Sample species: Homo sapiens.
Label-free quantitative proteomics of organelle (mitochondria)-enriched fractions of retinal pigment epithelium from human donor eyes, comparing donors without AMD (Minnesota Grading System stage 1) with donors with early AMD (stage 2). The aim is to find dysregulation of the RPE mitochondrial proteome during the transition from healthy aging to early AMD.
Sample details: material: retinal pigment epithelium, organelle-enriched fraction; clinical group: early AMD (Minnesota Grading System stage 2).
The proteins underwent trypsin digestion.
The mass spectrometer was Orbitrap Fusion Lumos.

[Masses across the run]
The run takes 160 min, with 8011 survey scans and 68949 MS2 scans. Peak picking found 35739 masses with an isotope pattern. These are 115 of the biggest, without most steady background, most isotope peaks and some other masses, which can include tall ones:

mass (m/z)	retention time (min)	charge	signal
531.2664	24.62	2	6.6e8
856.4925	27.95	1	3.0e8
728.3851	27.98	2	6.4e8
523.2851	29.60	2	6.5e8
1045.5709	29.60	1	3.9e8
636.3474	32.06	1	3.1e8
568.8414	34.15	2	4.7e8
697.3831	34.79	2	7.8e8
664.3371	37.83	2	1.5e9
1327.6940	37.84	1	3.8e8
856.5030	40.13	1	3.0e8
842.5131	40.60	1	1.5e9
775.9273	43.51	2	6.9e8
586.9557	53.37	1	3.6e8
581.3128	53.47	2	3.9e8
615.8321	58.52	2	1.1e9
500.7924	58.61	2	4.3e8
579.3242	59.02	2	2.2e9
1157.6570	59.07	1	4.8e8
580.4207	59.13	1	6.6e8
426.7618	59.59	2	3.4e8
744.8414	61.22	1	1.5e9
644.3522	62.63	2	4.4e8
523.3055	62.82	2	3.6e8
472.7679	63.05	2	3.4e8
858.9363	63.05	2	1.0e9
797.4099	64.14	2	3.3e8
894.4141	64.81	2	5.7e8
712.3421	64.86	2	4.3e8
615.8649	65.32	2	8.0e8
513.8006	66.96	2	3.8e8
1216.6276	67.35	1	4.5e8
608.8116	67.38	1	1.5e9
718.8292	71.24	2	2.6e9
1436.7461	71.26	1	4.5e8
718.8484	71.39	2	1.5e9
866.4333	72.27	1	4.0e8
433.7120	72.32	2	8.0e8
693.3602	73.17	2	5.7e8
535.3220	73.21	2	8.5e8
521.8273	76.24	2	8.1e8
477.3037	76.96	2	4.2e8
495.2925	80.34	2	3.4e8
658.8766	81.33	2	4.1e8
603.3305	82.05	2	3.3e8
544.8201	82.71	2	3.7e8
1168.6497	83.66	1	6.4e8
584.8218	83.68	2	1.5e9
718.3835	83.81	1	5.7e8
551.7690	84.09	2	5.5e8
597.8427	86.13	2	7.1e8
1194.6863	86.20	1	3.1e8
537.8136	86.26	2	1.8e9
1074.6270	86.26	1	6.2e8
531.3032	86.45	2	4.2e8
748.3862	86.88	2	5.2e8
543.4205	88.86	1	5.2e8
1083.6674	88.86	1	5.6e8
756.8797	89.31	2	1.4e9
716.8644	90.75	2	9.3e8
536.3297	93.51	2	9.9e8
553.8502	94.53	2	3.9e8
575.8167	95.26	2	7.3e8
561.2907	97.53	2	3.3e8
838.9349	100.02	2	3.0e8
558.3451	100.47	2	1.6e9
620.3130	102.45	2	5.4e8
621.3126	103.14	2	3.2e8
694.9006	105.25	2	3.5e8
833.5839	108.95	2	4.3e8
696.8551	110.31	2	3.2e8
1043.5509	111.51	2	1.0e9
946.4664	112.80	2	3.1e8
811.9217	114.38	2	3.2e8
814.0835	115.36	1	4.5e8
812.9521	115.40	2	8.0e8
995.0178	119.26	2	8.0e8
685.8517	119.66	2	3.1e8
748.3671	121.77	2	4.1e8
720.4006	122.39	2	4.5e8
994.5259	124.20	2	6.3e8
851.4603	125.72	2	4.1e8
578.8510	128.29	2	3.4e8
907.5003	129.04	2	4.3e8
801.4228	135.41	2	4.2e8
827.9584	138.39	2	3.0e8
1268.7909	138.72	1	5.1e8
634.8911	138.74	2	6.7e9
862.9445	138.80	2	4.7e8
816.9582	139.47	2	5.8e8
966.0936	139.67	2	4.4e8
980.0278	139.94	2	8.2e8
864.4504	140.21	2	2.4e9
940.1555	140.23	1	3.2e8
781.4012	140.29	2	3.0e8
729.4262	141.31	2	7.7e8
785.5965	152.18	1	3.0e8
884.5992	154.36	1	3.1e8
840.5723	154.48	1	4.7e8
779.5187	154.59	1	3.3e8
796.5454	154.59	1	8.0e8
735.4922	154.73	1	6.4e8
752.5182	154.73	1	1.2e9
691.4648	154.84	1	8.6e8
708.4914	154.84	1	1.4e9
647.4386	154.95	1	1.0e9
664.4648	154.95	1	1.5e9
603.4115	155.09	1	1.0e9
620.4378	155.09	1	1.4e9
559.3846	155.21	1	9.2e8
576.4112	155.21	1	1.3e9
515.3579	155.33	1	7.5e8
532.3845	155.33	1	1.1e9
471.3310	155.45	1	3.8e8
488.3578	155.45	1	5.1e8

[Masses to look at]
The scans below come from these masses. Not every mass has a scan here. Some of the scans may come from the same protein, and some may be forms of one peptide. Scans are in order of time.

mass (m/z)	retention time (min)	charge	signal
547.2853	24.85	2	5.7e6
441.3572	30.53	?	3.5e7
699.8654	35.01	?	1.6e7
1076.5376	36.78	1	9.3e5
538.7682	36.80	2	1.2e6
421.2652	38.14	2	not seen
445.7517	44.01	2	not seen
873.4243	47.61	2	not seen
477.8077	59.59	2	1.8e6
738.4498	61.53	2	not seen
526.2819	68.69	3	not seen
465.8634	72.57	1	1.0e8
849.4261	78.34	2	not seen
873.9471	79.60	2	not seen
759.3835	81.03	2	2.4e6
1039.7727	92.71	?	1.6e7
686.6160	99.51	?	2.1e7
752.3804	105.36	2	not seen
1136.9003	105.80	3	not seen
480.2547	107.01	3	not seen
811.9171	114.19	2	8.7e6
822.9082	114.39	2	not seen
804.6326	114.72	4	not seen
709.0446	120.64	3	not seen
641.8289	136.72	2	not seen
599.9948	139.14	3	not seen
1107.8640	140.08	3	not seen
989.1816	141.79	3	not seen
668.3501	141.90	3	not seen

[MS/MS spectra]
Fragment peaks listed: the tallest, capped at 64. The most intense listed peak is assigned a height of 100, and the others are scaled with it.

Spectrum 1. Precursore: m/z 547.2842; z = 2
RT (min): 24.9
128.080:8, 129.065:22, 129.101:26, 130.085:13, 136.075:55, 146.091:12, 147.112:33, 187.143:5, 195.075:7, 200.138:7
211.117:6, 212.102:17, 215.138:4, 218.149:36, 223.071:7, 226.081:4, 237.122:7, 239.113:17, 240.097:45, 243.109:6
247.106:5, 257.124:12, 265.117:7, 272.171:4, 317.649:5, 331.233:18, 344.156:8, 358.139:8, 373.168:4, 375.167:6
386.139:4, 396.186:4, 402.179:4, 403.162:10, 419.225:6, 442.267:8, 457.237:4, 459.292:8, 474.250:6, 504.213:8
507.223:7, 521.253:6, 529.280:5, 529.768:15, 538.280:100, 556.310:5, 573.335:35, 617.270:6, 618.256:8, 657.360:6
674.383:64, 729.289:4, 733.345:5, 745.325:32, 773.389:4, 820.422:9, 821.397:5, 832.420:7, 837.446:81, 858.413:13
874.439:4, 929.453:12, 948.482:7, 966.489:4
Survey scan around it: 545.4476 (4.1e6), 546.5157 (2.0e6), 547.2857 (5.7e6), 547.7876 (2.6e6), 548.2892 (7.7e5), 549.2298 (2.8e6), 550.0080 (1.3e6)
Likeliest peptide: QQYTNQLAK
How sure: 99%
Alternative assignments: -
Identified fragments:
147.11: y1
218.15: y2
331.23: y3
459.29: y4
573.34: y5
674.38: y6
837.45: y7
419.23: y7(2+)
257.12: b2
129.10: y1-H2O
130.09: y1-NH3
200.14: y2-H2O
442.27: y4-NH3
556.31: y5-NH3
657.36: y6-NH3
820.42: y7-NH3
948.48: y8-NH3
474.25: y8-H2O(2+)
239.11: b2-H2O
240.10: b2-NH3
402.18: b3-H2O
403.16: b3-NH3
504.21: b4-NH3
617.27: b5-H2O
618.26: b5-NH3
745.33: b6-H2O
858.41: b7-H2O
929.45: b8-H2O
538.28: parent-H2O(2+)
237.12: int YT-CO
243.11: int NQ
247.11: int YT-H2O
265.12: int YT
344.16: int TNQ
457.24: int TNQL
136.08: Imm-Y

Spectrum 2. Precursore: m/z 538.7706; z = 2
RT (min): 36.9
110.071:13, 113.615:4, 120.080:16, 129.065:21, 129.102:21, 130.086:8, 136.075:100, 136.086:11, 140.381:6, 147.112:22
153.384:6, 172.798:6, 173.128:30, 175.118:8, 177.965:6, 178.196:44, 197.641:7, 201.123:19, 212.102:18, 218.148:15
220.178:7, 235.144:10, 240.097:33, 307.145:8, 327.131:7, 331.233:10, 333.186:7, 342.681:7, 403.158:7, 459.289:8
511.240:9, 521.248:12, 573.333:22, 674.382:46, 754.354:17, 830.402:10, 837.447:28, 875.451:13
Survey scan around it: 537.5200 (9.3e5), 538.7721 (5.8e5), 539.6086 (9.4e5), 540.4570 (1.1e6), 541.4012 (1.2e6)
Against scan 1, this peptide measures about 17.03 Da lighter. The peaks in common include scan 1's y1, y2, y3, y4, y5, y6 and y7. Shifted by that mass: that scan's b2 to 240.10.
Likeliest peptide: (pyro)-QQYTNQLAK
How sure: 99%
Alternative assignments: -
Identified fragments:
147.11: y1
218.15: y2
331.23: y3
459.29: y4
573.33: y5
674.38: y6
837.45: y7
240.10: b2
403.16: b3
129.10: y1-H2O
130.09: y1-NH3
201.12: y2-NH3
212.10: a2
136.08: Imm-Y

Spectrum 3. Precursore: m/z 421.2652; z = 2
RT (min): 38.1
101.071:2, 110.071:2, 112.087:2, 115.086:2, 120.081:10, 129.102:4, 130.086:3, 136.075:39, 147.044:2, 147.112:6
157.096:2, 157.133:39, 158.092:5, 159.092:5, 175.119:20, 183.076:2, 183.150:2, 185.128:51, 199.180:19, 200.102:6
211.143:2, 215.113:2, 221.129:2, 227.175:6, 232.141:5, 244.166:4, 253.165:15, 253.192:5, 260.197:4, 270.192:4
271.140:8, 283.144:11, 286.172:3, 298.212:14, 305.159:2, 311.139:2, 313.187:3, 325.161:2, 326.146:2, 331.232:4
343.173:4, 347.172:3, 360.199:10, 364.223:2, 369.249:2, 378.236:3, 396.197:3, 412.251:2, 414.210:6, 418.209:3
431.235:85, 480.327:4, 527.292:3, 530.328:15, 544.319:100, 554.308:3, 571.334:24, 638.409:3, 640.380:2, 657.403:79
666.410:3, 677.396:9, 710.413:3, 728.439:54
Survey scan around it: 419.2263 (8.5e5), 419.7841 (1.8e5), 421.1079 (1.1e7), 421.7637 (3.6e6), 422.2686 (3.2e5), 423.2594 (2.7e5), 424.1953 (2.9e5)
Likeliest peptide: IAIIAQGR
How sure: 99%
Alternative assignments: -
Identified fragments:
175.12: y1
232.14: y2
360.20: y3
431.24: y4
544.32: y5
657.40: y6
728.44: y7
185.13: b2
298.21: b3
158.09: y1-NH3
215.11: y2-NH3
343.17: y3-NH3
414.21: y4-NH3
527.29: y5-NH3
640.38: y6-NH3
157.13: a2
199.18: int II-CO
200.10: int AQ
227.18: int II
313.19: int IAQ
369.25: int AIIA
101.07: Imm-Q
112.09: Imm-R-NH3

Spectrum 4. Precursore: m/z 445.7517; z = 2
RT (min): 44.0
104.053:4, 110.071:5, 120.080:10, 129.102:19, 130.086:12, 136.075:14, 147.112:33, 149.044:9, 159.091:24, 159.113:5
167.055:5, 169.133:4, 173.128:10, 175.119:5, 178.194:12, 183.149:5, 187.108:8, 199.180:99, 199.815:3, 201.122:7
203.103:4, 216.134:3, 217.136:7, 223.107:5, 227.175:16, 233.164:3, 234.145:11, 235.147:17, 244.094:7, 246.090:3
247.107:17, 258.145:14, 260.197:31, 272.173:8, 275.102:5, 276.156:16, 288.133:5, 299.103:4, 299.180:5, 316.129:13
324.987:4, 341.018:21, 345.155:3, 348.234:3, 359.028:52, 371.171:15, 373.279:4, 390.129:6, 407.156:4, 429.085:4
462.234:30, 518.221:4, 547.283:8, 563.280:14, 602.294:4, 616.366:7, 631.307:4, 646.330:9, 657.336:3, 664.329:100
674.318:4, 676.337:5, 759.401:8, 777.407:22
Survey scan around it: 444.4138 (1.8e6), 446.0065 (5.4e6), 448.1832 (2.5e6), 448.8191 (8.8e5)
Likeliest peptide: LITTWEK
How sure: 99%
Alternative assignments: -
Identified fragments:
147.11: y1
276.16: y2
462.23: y3
563.28: y4
664.33: y5
777.41: y6
227.18: b2
129.10: y1-H2O
130.09: y1-NH3
258.15: y2-H2O
759.40: y6-H2O
199.18: a2
203.10: int TT
288.13: int TW
316.13: int WE
518.22: int TTWE
159.09: Imm-W

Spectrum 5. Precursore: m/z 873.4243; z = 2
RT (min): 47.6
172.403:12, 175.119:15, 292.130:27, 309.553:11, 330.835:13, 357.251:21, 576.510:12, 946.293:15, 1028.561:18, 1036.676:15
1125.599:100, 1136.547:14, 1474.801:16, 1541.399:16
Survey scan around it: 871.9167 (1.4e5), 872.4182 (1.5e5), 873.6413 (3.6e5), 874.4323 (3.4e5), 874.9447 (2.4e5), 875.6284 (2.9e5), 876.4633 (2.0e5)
Likeliest peptide: YQEAEPGPLGSAVGSQR
How sure: 90%
Alternative assignments: -
Identified fragments:
175.12: y1
1028.56: y11
1125.60: y12
292.13: b2

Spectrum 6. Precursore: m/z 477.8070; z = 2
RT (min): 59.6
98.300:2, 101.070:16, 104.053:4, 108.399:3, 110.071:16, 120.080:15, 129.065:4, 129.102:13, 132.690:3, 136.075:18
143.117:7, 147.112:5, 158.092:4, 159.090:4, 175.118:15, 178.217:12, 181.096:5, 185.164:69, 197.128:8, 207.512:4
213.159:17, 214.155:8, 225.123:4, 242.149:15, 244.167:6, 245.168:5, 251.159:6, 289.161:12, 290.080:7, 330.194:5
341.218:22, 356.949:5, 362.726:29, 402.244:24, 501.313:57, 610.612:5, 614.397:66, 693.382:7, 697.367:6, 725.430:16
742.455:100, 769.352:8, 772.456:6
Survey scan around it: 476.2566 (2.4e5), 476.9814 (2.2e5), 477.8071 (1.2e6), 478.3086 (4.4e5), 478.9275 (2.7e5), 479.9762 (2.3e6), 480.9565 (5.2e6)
Likeliest peptide: VIQIVINR
How sure: 99%
Alternative assignments: -
Identified fragments:
175.12: y1
289.16: y2
402.24: y3
501.31: y4
251.16: y4(2+)
614.40: y5
742.46: y6
213.16: b2
341.22: b3
158.09: y1-NH3
725.43: y6-NH3
185.16: a2
214.16: int IQ-CO
242.15: int IQ
101.07: Imm-Q

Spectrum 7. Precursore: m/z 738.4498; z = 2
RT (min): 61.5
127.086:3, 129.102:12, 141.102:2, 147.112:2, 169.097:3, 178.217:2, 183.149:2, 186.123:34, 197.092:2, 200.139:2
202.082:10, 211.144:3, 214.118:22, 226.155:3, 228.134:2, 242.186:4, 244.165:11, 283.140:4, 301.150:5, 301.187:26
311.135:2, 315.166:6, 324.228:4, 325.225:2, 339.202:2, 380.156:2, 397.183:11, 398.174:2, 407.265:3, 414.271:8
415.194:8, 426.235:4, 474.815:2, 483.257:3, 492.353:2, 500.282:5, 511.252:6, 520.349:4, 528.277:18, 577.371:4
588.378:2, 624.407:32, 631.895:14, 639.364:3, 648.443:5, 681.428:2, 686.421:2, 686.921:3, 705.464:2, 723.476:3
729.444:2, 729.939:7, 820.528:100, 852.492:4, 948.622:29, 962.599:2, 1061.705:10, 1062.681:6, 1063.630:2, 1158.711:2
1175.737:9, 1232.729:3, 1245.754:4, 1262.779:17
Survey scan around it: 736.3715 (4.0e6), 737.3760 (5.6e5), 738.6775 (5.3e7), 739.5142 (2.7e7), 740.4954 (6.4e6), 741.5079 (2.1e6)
Likeliest peptide: NVSNLKPVPLIGPK
How sure: 99%
Alternative assignments: -
Identified fragments:
147.11: y1
244.17: y2
301.19: y3
414.27: y4
624.41: y6
723.48: y7
820.53: y8
948.62: y9
474.82: y9(2+)
1061.71: y10
588.38: y11(2+)
1262.78: y12
631.90: y12(2+)
681.43: y13(2+)
214.12: b2
301.15: b3
415.19: b4
528.28: b5
852.49: b8
1232.73: b12
129.10: y1-H2O
226.16: y2-H2O
1245.75: y12-NH3
197.09: b2-NH3
283.14: b3-H2O
397.18: b4-H2O
511.25: b5-NH3
186.12: a2
500.28: a5
729.44: parent-H2O(2+)
729.94: parent-NH3(2+)
183.15: int PL-CO
200.14: int NL-CO
202.08: int SN
211.14: int PL
228.13: int NL
242.19: int LK
315.17: int SNL
324.23: int PLI
325.23: int KPV
407.27: int PVPL
520.35: int PVPLI
577.37: int PVPLIG

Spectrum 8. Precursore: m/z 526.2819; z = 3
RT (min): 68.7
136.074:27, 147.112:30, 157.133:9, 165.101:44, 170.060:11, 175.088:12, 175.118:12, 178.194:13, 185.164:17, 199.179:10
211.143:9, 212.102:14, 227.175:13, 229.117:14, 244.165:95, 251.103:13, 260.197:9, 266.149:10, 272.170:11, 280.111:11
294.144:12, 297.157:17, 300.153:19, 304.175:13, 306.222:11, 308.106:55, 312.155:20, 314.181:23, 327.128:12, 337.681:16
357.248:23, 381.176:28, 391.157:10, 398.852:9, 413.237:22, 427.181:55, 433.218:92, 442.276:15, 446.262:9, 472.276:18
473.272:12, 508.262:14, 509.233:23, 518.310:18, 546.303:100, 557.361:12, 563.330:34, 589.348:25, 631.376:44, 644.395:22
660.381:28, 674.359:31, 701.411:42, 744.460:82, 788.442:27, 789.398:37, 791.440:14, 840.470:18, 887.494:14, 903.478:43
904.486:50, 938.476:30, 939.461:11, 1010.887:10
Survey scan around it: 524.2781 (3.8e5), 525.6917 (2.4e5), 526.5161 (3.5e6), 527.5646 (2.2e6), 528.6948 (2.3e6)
Likeliest peptide: RFELQDSGSSLLPK
How sure: 99%
Alternative assignments: -
Identified fragments:
147.11: y1
244.17: y2
357.25: y3
557.36: y5
644.40: y6
701.41: y7
788.44: y8
903.48: y9
304.18: b2
433.22: b3
546.30: b4
674.36: b5
337.68: b5(2+)
518.31: a4

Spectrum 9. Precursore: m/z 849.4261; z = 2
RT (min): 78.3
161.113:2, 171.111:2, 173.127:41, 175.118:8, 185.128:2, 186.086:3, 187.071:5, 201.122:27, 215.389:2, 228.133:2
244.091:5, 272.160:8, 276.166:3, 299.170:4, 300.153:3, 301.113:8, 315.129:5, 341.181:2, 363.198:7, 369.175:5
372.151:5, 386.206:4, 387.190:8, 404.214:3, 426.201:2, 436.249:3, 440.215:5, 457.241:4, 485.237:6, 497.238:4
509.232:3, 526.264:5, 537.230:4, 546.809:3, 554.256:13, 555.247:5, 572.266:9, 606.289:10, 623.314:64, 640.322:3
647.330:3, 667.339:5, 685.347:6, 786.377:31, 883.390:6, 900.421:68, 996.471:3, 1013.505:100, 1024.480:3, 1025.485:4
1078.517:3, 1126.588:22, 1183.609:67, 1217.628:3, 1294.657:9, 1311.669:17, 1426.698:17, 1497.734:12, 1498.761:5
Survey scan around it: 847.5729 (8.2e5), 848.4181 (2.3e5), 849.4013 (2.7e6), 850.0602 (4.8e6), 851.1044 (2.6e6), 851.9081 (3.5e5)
Likeliest peptide: SLADQGIINYPYSTR
How sure: 99%
Alternative assignments: -
Identified fragments:
175.12: y1
276.17: y2
363.20: y3
526.26: y4
623.31: y5
786.38: y6
900.42: y7
1013.51: y8
1126.59: y9
1183.61: y10
1311.67: y11
1426.70: y12
1497.73: y13
201.12: b2
272.16: b3
387.19: b4
572.27: b6
685.35: b7
509.23: y4-NH3
606.29: y5-NH3
883.39: y7-NH3
996.47: y8-NH3
647.33: y11-H2O(2+)
369.18: b4-H2O
497.24: b5-H2O
554.26: b6-H2O
667.34: b7-H2O
173.13: a2
171.11: int GI
185.13: int LA
186.09: int QG
187.07: int AD
228.13: int IN
244.09: int DQ
299.17: int QGI
300.15: int LAD
301.11: int DQG
315.13: int ADQ
372.15: int ADQG

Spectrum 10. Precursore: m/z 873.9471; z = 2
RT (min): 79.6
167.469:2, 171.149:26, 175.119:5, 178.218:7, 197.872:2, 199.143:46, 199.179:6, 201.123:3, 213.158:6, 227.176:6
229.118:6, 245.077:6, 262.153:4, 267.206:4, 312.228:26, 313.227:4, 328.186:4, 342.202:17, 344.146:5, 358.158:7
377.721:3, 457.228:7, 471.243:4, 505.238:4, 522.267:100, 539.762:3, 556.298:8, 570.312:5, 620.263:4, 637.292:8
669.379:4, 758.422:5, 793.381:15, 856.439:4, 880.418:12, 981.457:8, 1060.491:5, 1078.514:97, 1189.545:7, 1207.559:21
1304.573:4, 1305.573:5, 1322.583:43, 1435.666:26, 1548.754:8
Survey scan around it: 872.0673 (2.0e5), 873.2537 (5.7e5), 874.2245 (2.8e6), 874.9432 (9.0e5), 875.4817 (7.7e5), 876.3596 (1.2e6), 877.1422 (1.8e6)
Likeliest peptide: VVILDEPTSGVDPYSR
How sure: 99%
Alternative assignments: -
Identified fragments:
175.12: y1
262.15: y2
522.27: y4
637.29: y5
793.38: y7
880.42: y8
981.46: y9
1078.51: y10
539.76: y10(2+)
1207.56: y11
1322.58: y12
1435.67: y13
1548.75: y14
199.14: b2
312.23: b3
669.38: b6
505.24: y4-NH3
620.26: y5-NH3
1189.55: y11-H2O
1304.57: y12-H2O
171.15: a2
199.18: int IL-CO
201.12: int LD-CO
213.16: int VI
227.18: int IL
229.12: int LD
245.08: int DE
342.20: int ILD
358.16: int LDE
471.24: int ILDE
1305.57: y12-H2O+i

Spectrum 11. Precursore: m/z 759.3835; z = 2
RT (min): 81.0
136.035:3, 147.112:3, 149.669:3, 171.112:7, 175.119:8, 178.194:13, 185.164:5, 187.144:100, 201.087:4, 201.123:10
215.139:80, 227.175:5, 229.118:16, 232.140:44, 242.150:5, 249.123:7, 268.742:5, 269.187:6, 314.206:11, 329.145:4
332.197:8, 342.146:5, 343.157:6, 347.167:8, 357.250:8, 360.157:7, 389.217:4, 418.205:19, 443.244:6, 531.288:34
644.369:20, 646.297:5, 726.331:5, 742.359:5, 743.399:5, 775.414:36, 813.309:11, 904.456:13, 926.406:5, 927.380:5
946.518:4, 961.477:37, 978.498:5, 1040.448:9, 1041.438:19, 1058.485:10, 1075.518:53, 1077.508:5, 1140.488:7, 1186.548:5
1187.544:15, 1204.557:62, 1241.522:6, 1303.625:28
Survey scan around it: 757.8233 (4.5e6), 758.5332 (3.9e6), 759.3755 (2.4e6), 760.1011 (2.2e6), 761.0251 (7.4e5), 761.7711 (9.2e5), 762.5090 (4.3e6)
Likeliest peptide: TLVENGEMILADGR
How sure: 99%
Alternative assignments: -
Identified fragments:
175.12: y1
232.14: y2
347.17: y3
418.21: y4
531.29: y5
644.37: y6
775.41: y7
904.46: y8
961.48: y9
1075.52: y10
1204.56: y11
1303.63: y12
215.14: b2
314.21: b3
443.24: b4
1058.49: y10-NH3
1186.55: y11-H2O
1187.54: y11-NH3
726.33: b7-NH3
187.14: a2
201.12: int VE-CO
227.18: int IL
229.12: int VE

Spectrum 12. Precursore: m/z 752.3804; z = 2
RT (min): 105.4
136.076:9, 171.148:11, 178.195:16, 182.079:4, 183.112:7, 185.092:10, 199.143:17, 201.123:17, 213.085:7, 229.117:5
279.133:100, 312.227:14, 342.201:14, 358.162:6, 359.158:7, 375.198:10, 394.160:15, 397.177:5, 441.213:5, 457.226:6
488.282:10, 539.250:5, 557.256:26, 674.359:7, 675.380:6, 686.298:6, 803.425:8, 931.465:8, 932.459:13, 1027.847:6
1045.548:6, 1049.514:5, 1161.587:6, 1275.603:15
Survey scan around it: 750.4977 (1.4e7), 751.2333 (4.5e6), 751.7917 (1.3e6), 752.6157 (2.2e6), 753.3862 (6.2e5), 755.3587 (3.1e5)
Compared with scan 10, this peptide measures about 243.13 Da lighter. The peaks in common include that scan's b2 and b3. Moved by the same mass: that scan's y4 to 279.13 (y2 here), y5 to 394.16 (y3 here).
Likeliest peptide: VVILDEPTSGVDPY
How sure: 85%
Alternative assignments: -
Identified fragments:
182.08: y1
279.13: y2
394.16: y3
199.14: b2
312.23: b3
171.15: a2
185.09: int DP-CO
201.12: int LD-CO
213.09: int DP
229.12: int LD
342.20: int ILD
358.16: int LDE
557.26: int PTSGVD
136.08: Imm-Y

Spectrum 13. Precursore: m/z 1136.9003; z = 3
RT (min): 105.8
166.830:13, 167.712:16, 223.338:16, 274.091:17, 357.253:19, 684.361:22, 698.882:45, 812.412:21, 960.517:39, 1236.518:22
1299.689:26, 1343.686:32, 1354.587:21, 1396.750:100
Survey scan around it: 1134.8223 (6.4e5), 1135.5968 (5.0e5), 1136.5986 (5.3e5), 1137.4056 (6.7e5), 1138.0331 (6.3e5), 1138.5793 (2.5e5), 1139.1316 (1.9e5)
Likeliest peptide: QRQEGIVSNSIMYFTEEPPELPANSPHPLK
How sure: 60%
Alternative assignments: -
Identified fragments:
357.25: y3
960.52: y9
1299.69: y12
1396.75: y13
698.88: y13(2+)
1343.69: b12

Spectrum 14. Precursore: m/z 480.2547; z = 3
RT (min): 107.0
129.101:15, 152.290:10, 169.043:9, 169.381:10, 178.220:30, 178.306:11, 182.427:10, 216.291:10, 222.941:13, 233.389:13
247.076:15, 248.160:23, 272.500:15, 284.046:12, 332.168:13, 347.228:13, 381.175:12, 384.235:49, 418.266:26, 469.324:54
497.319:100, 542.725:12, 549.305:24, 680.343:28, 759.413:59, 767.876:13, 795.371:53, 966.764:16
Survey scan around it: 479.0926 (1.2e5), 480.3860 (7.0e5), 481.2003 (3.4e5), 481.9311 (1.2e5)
Likeliest peptide: RLNIFDMMAVTK
How sure: 99%
Alternative assignments: -
Identified fragments:
248.16: y2
347.23: y3
418.27: y4
549.31: y5
680.34: y6
795.37: y7
384.24: b3
497.32: b4
759.41: b6
129.10: y1-H2O
469.32: a4
247.08: int DM

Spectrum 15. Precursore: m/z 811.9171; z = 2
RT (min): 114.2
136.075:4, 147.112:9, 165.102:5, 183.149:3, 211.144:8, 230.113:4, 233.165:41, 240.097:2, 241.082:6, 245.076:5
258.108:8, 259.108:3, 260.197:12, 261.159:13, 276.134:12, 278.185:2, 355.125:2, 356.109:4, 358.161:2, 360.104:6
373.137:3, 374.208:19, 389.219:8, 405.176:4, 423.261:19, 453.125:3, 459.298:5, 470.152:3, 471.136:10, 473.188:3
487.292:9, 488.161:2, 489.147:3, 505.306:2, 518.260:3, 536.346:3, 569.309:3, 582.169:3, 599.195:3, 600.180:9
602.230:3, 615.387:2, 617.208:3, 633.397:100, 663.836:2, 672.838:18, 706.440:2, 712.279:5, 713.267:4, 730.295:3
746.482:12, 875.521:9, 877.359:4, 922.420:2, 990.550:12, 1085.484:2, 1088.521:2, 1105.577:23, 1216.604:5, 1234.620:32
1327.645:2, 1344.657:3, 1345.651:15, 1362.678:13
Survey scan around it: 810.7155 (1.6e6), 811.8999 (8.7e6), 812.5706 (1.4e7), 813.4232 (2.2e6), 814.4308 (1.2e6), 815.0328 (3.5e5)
Likeliest peptide: LFQEDDEIPLYLK
How sure: 99%
Alternative assignments: -
Identified fragments:
147.11: y1
260.20: y2
423.26: y3
536.35: y4
633.40: y5
746.48: y6
875.52: y7
990.55: y8
1105.58: y9
1234.62: y10
1362.68: y11
261.16: b2
389.22: b3
518.26: b4
877.36: b7
1216.60: y10-H2O
1344.66: y11-H2O
672.84: y11-H2O(2+)
233.17: a2
183.15: int IP-CO
211.14: int IP
230.11: int QE-CO
240.10: int QE-H2O
245.08: int ED
258.11: int QE
276.13: int FQ
355.13: int QED-H2O
358.16: int DEI
360.10: int EDD
373.14: int QED
374.21: int PLY
405.18: int FQE
473.19: int DDEI
487.29: int IPLY
488.16: int QEDD
489.15: int EDDE
136.08: Imm-Y

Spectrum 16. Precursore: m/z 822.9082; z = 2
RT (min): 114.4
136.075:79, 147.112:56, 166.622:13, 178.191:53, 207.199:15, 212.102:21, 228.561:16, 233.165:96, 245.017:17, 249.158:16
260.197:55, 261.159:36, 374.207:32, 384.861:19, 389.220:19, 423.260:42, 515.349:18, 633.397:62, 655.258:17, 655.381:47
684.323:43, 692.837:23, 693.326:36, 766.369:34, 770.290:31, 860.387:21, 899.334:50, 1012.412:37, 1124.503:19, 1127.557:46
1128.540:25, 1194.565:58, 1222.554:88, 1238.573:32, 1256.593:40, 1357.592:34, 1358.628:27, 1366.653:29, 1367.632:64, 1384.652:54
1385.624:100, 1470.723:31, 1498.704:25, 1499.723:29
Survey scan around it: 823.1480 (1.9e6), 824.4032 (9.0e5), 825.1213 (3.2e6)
Relative to scan 15, the neutral mass is about 21.98 Da heavier. The peaks in common include that scan's b2, b3, y1, y2, y3 and y5. Shifted by that mass: that scan's b7 to 899.33, y9 to 1127.56, y10 to 1256.59, y11 to 1384.65.
Likeliest peptide: LFQEDDEIPLYLK with a sodium ion in place of a proton (+21.982 Da) (unlocalised)
How sure: 90%
Alternative assignments: -
Identified fragments:
147.11: y1
260.20: y2
423.26: y3
633.40: y5
1127.56: y9
1256.59: y10
1384.65: y11
692.84: y11(2+)
766.37: y12(2+)
261.16: b2
389.22: b3
655.26: b5
770.29: b6
899.33: b7
1012.41: b8
1222.55: b10
1385.62: b11
1498.70: b12
1238.57: y10-H2O
1366.65: y11-H2O
684.32: y11-NH3(2+)
1367.63: b11-H2O
233.17: a2
1194.57: a10
374.21: int PLY
136.08: Imm-Y

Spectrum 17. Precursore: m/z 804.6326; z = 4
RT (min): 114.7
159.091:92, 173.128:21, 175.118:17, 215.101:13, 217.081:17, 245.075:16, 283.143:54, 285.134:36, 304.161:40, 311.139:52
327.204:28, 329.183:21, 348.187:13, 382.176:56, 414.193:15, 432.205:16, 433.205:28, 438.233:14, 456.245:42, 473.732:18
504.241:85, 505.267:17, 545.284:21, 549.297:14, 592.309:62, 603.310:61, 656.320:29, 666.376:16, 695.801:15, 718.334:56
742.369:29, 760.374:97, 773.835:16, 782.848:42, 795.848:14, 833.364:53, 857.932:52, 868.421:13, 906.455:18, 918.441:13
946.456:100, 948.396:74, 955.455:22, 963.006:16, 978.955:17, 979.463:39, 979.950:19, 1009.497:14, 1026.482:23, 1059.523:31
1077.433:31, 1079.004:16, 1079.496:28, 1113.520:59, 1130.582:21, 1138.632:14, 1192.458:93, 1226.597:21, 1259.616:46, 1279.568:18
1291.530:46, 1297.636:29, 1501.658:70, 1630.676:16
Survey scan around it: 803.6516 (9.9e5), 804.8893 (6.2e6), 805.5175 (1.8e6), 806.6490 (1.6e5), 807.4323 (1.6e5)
Likeliest peptide: HFFLSQWIAEPTKEPIVDEDDDVAEER
How sure: 99%
Alternative assignments: -
Identified fragments:
175.12: y1
304.16: y2
433.21: y3
504.24: y4
603.31: y5
718.33: y6
833.36: y7
948.40: y8
1077.43: y9
1192.46: y10
1291.53: y11
1501.66: y13
978.96: y17(2+)
1079.00: y19(2+)
285.13: b2
432.21: b3
545.28: b4
760.37: b6
946.46: b7
473.73: b7(2+)
1059.52: b8
1130.58: b9
1259.62: b10
857.93: b14(2+)
906.46: b15(2+)
963.01: b16(2+)
414.19: b3-H2O
742.37: b6-H2O
215.10: int VD
217.08: int DE-CO
245.08: int DE
327.20: int PTK
329.18: int LSQ
456.25: int EPTK
159.09: Imm-W
979.46: y17(2+)+i
1079.50: y19(2+)+i

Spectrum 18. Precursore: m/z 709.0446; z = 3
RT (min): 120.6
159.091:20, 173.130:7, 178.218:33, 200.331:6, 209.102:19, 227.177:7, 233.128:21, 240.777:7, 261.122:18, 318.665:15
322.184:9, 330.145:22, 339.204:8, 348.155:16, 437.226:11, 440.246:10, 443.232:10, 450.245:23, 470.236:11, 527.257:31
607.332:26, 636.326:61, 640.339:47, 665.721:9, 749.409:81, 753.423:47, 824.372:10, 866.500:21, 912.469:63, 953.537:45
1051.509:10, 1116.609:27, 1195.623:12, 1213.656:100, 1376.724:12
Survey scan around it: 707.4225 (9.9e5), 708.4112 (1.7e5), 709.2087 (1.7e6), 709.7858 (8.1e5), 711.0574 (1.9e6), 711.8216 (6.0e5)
Likeliest peptide: HAIQWLYPYSILLGHEGK
How sure: 99%
Alternative assignments: -
Identified fragments:
470.24: y4
527.26: y5
640.34: y6
753.42: y7
866.50: y8
953.54: y9
1116.61: y10
1213.66: y11
607.33: y11(2+)
1376.72: y12
209.10: b2
322.18: b3
450.25: b4
636.33: b5
318.67: b5(2+)
749.41: b6
912.47: b7
227.18: int IL
233.13: int YP-CO
261.12: int YP
330.15: int PYS-H2O
348.16: int PYS
159.09: Imm-W

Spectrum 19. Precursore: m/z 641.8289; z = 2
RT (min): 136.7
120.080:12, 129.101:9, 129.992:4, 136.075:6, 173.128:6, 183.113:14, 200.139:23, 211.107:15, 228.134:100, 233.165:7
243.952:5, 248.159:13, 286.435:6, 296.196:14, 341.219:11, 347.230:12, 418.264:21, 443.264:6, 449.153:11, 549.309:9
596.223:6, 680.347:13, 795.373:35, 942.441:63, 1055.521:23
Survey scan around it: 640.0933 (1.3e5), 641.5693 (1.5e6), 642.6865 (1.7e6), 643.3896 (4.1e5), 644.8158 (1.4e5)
Against scan 14, the neutral mass is about 156.10 Da lighter. The peaks in common include that scan's y2, y3, y4, y5, y6 and y7. Shifted by that mass: scan 14's b3 to 228.13 (b2 here), b4 to 341.22 (b3 here).
Likeliest peptide: LNIFDMMAVTK
How sure: 99%
Alternative assignments: -
Identified fragments:
248.16: y2
347.23: y3
418.26: y4
549.31: y5
680.35: y6
795.37: y7
942.44: y8
1055.52: y9
228.13: b2
341.22: b3
129.10: y1-H2O
211.11: b2-NH3
200.14: a2
449.15: int DMMA
120.08: Imm-F

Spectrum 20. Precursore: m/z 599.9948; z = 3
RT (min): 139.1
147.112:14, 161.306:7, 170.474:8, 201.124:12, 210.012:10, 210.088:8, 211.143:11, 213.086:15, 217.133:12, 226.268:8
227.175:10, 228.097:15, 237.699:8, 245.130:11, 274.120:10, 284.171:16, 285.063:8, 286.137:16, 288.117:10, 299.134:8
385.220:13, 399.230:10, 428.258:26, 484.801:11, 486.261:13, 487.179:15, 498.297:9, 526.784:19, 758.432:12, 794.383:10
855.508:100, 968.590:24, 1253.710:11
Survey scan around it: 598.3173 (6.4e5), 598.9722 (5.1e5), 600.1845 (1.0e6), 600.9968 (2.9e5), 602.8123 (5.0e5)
Likeliest peptide: GSTADLDGLLPFLLTHK
How sure: 90%
Alternative assignments: -
Identified fragments:
147.11: y1
284.17: y2
385.22: y3
498.30: y4
855.51: y7
428.26: y7(2+)
968.59: y8
484.80: y8(2+)
1253.71: y11
228.10: b3-H2O
299.13: b4-H2O
211.14: int LP
217.13: int PF-CO
227.18: int LL
245.13: int PF
286.14: int LDG
288.12: int TAD

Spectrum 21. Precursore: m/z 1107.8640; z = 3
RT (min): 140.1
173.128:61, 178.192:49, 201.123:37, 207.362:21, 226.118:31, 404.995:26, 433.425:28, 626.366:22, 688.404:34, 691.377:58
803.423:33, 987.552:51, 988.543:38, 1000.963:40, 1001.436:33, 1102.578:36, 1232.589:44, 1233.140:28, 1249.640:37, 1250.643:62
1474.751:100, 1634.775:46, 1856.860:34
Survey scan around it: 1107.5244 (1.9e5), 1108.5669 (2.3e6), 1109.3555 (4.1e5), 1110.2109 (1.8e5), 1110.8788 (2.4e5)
Likeliest peptide: SILTNISEVHQNMGYC(cam)PQFDAIDELLTGR
How sure: 90%
Alternative assignments: -
Identified fragments:
688.40: y6
803.42: y7
987.55: y9
1102.58: y10
1249.64: y11
1474.75: y13
1634.78: y14
1232.59: y21(2+)
201.12: b2
173.13: a2
226.12: int PQ

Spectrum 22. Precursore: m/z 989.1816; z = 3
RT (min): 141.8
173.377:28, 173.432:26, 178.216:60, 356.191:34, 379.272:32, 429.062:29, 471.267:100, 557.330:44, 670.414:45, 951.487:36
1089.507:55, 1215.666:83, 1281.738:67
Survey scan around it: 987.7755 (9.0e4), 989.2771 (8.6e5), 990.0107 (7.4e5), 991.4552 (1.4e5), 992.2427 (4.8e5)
Likeliest peptide: LSTAIALIGC(cam)PPLVLLDEPTTGM(ox)DPQAR
How sure: 60%
Alternative assignments: -
Identified fragments:
471.27: y4
1089.51: y10
951.49: y27(3+)
557.33: b6
670.41: b7

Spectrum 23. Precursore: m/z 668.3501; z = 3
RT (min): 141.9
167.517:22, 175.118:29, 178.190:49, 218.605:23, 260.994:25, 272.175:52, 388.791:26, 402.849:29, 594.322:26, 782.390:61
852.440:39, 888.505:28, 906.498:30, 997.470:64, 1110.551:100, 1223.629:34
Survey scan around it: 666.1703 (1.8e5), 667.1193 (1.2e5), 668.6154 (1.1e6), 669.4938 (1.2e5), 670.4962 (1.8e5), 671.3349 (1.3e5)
Likeliest peptide: IWTELHILSQFMDTLR
How sure: 90%
Alternative assignments: -
Identified fragments:
175.12: y1
782.39: y6
997.47: y8
1110.55: y9
1223.63: y10
852.44: y14(2+)
272.18: a2

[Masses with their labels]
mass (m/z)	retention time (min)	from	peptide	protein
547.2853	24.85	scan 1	QQYTNQLAK	STX7
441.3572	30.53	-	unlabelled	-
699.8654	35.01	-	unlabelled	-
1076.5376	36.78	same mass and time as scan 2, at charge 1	(pyro)-QQYTNQLAK	STX7
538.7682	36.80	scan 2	(pyro)-QQYTNQLAK	STX7
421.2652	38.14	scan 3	IAIIAQGR	ABCA4
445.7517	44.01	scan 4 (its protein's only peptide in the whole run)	LITTWEK	TMEM19 (rests on one peptide)
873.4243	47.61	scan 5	YQEAEPGPLGSAVGSQR	ARVCF
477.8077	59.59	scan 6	VIQIVINR	AP2A2
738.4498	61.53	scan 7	NVSNLKPVPLIGPK	SCCPDH
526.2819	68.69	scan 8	RFELQDSGSSLLPK	VWA8
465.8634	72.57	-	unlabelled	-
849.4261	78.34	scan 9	SLADQGIINYPYSTR	VWA8
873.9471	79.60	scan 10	VVILDEPTSGVDPYSR	ABCA4
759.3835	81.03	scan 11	TLVENGEMILADGR	VWA8
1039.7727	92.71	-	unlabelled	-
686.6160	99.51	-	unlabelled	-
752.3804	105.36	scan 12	VVILDEPTSGVDPY	ABCA4
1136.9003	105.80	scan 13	QRQEGIVSNSIMYFTEEPPELPANSPHPLK (uncertain)	CLCN4, if the peptide is right
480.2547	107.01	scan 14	RLNIFDMMAVTK	MRPS31
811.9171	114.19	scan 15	LFQEDDEIPLYLK	COX7A2
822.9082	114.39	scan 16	LFQEDDEIPLYLK with a sodium ion in place of a proton (+21.982 Da); the site is not settled	COX7A2
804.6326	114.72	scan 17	HFFLSQWIAEPTKEPIVDEDDDVAEER	ABCA4
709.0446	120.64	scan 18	HAIQWLYPYSILLGHEGK	VWA8
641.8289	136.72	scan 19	LNIFDMMAVTK	MRPS31
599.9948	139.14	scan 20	GSTADLDGLLPFLLTHK	TRPV4
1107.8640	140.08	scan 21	SILTNISEVHQNMGYC(cam)PQFDAIDELLTGR	ABCA4
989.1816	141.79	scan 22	LSTAIALIGC(cam)PPLVLLDEPTTGM(ox)DPQAR (uncertain)	ABCA4, if the peptide is right
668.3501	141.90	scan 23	IWTELHILSQFMDTLR	ABCA4

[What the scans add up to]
- Scans 3, 10, 12, 17, 21 and 23: 6 peptides of Retinal-specific phospholipid-transporting ATPase ABCA4 (ABCA4, P78363). These scans cover residues 125-140, 1082-1097, 1130-1137, 1899-1925 and 2002-2030 of its 2273 residues. Scan 22 may belong here too.
- Scans 8, 9, 11 and 18: 4 peptides of von Willebrand factor A domain-containing protein 8 (VWA8, A3KMH1). These scans cover residues 335-352, 361-374, 862-875 and 964-978 of its 1905 residues.
- Scans 14 and 19: 2 peptides of Small ribosomal subunit protein mS31 (MRPS31, Q92665). These scans cover residues 255-266 of its 395 residues.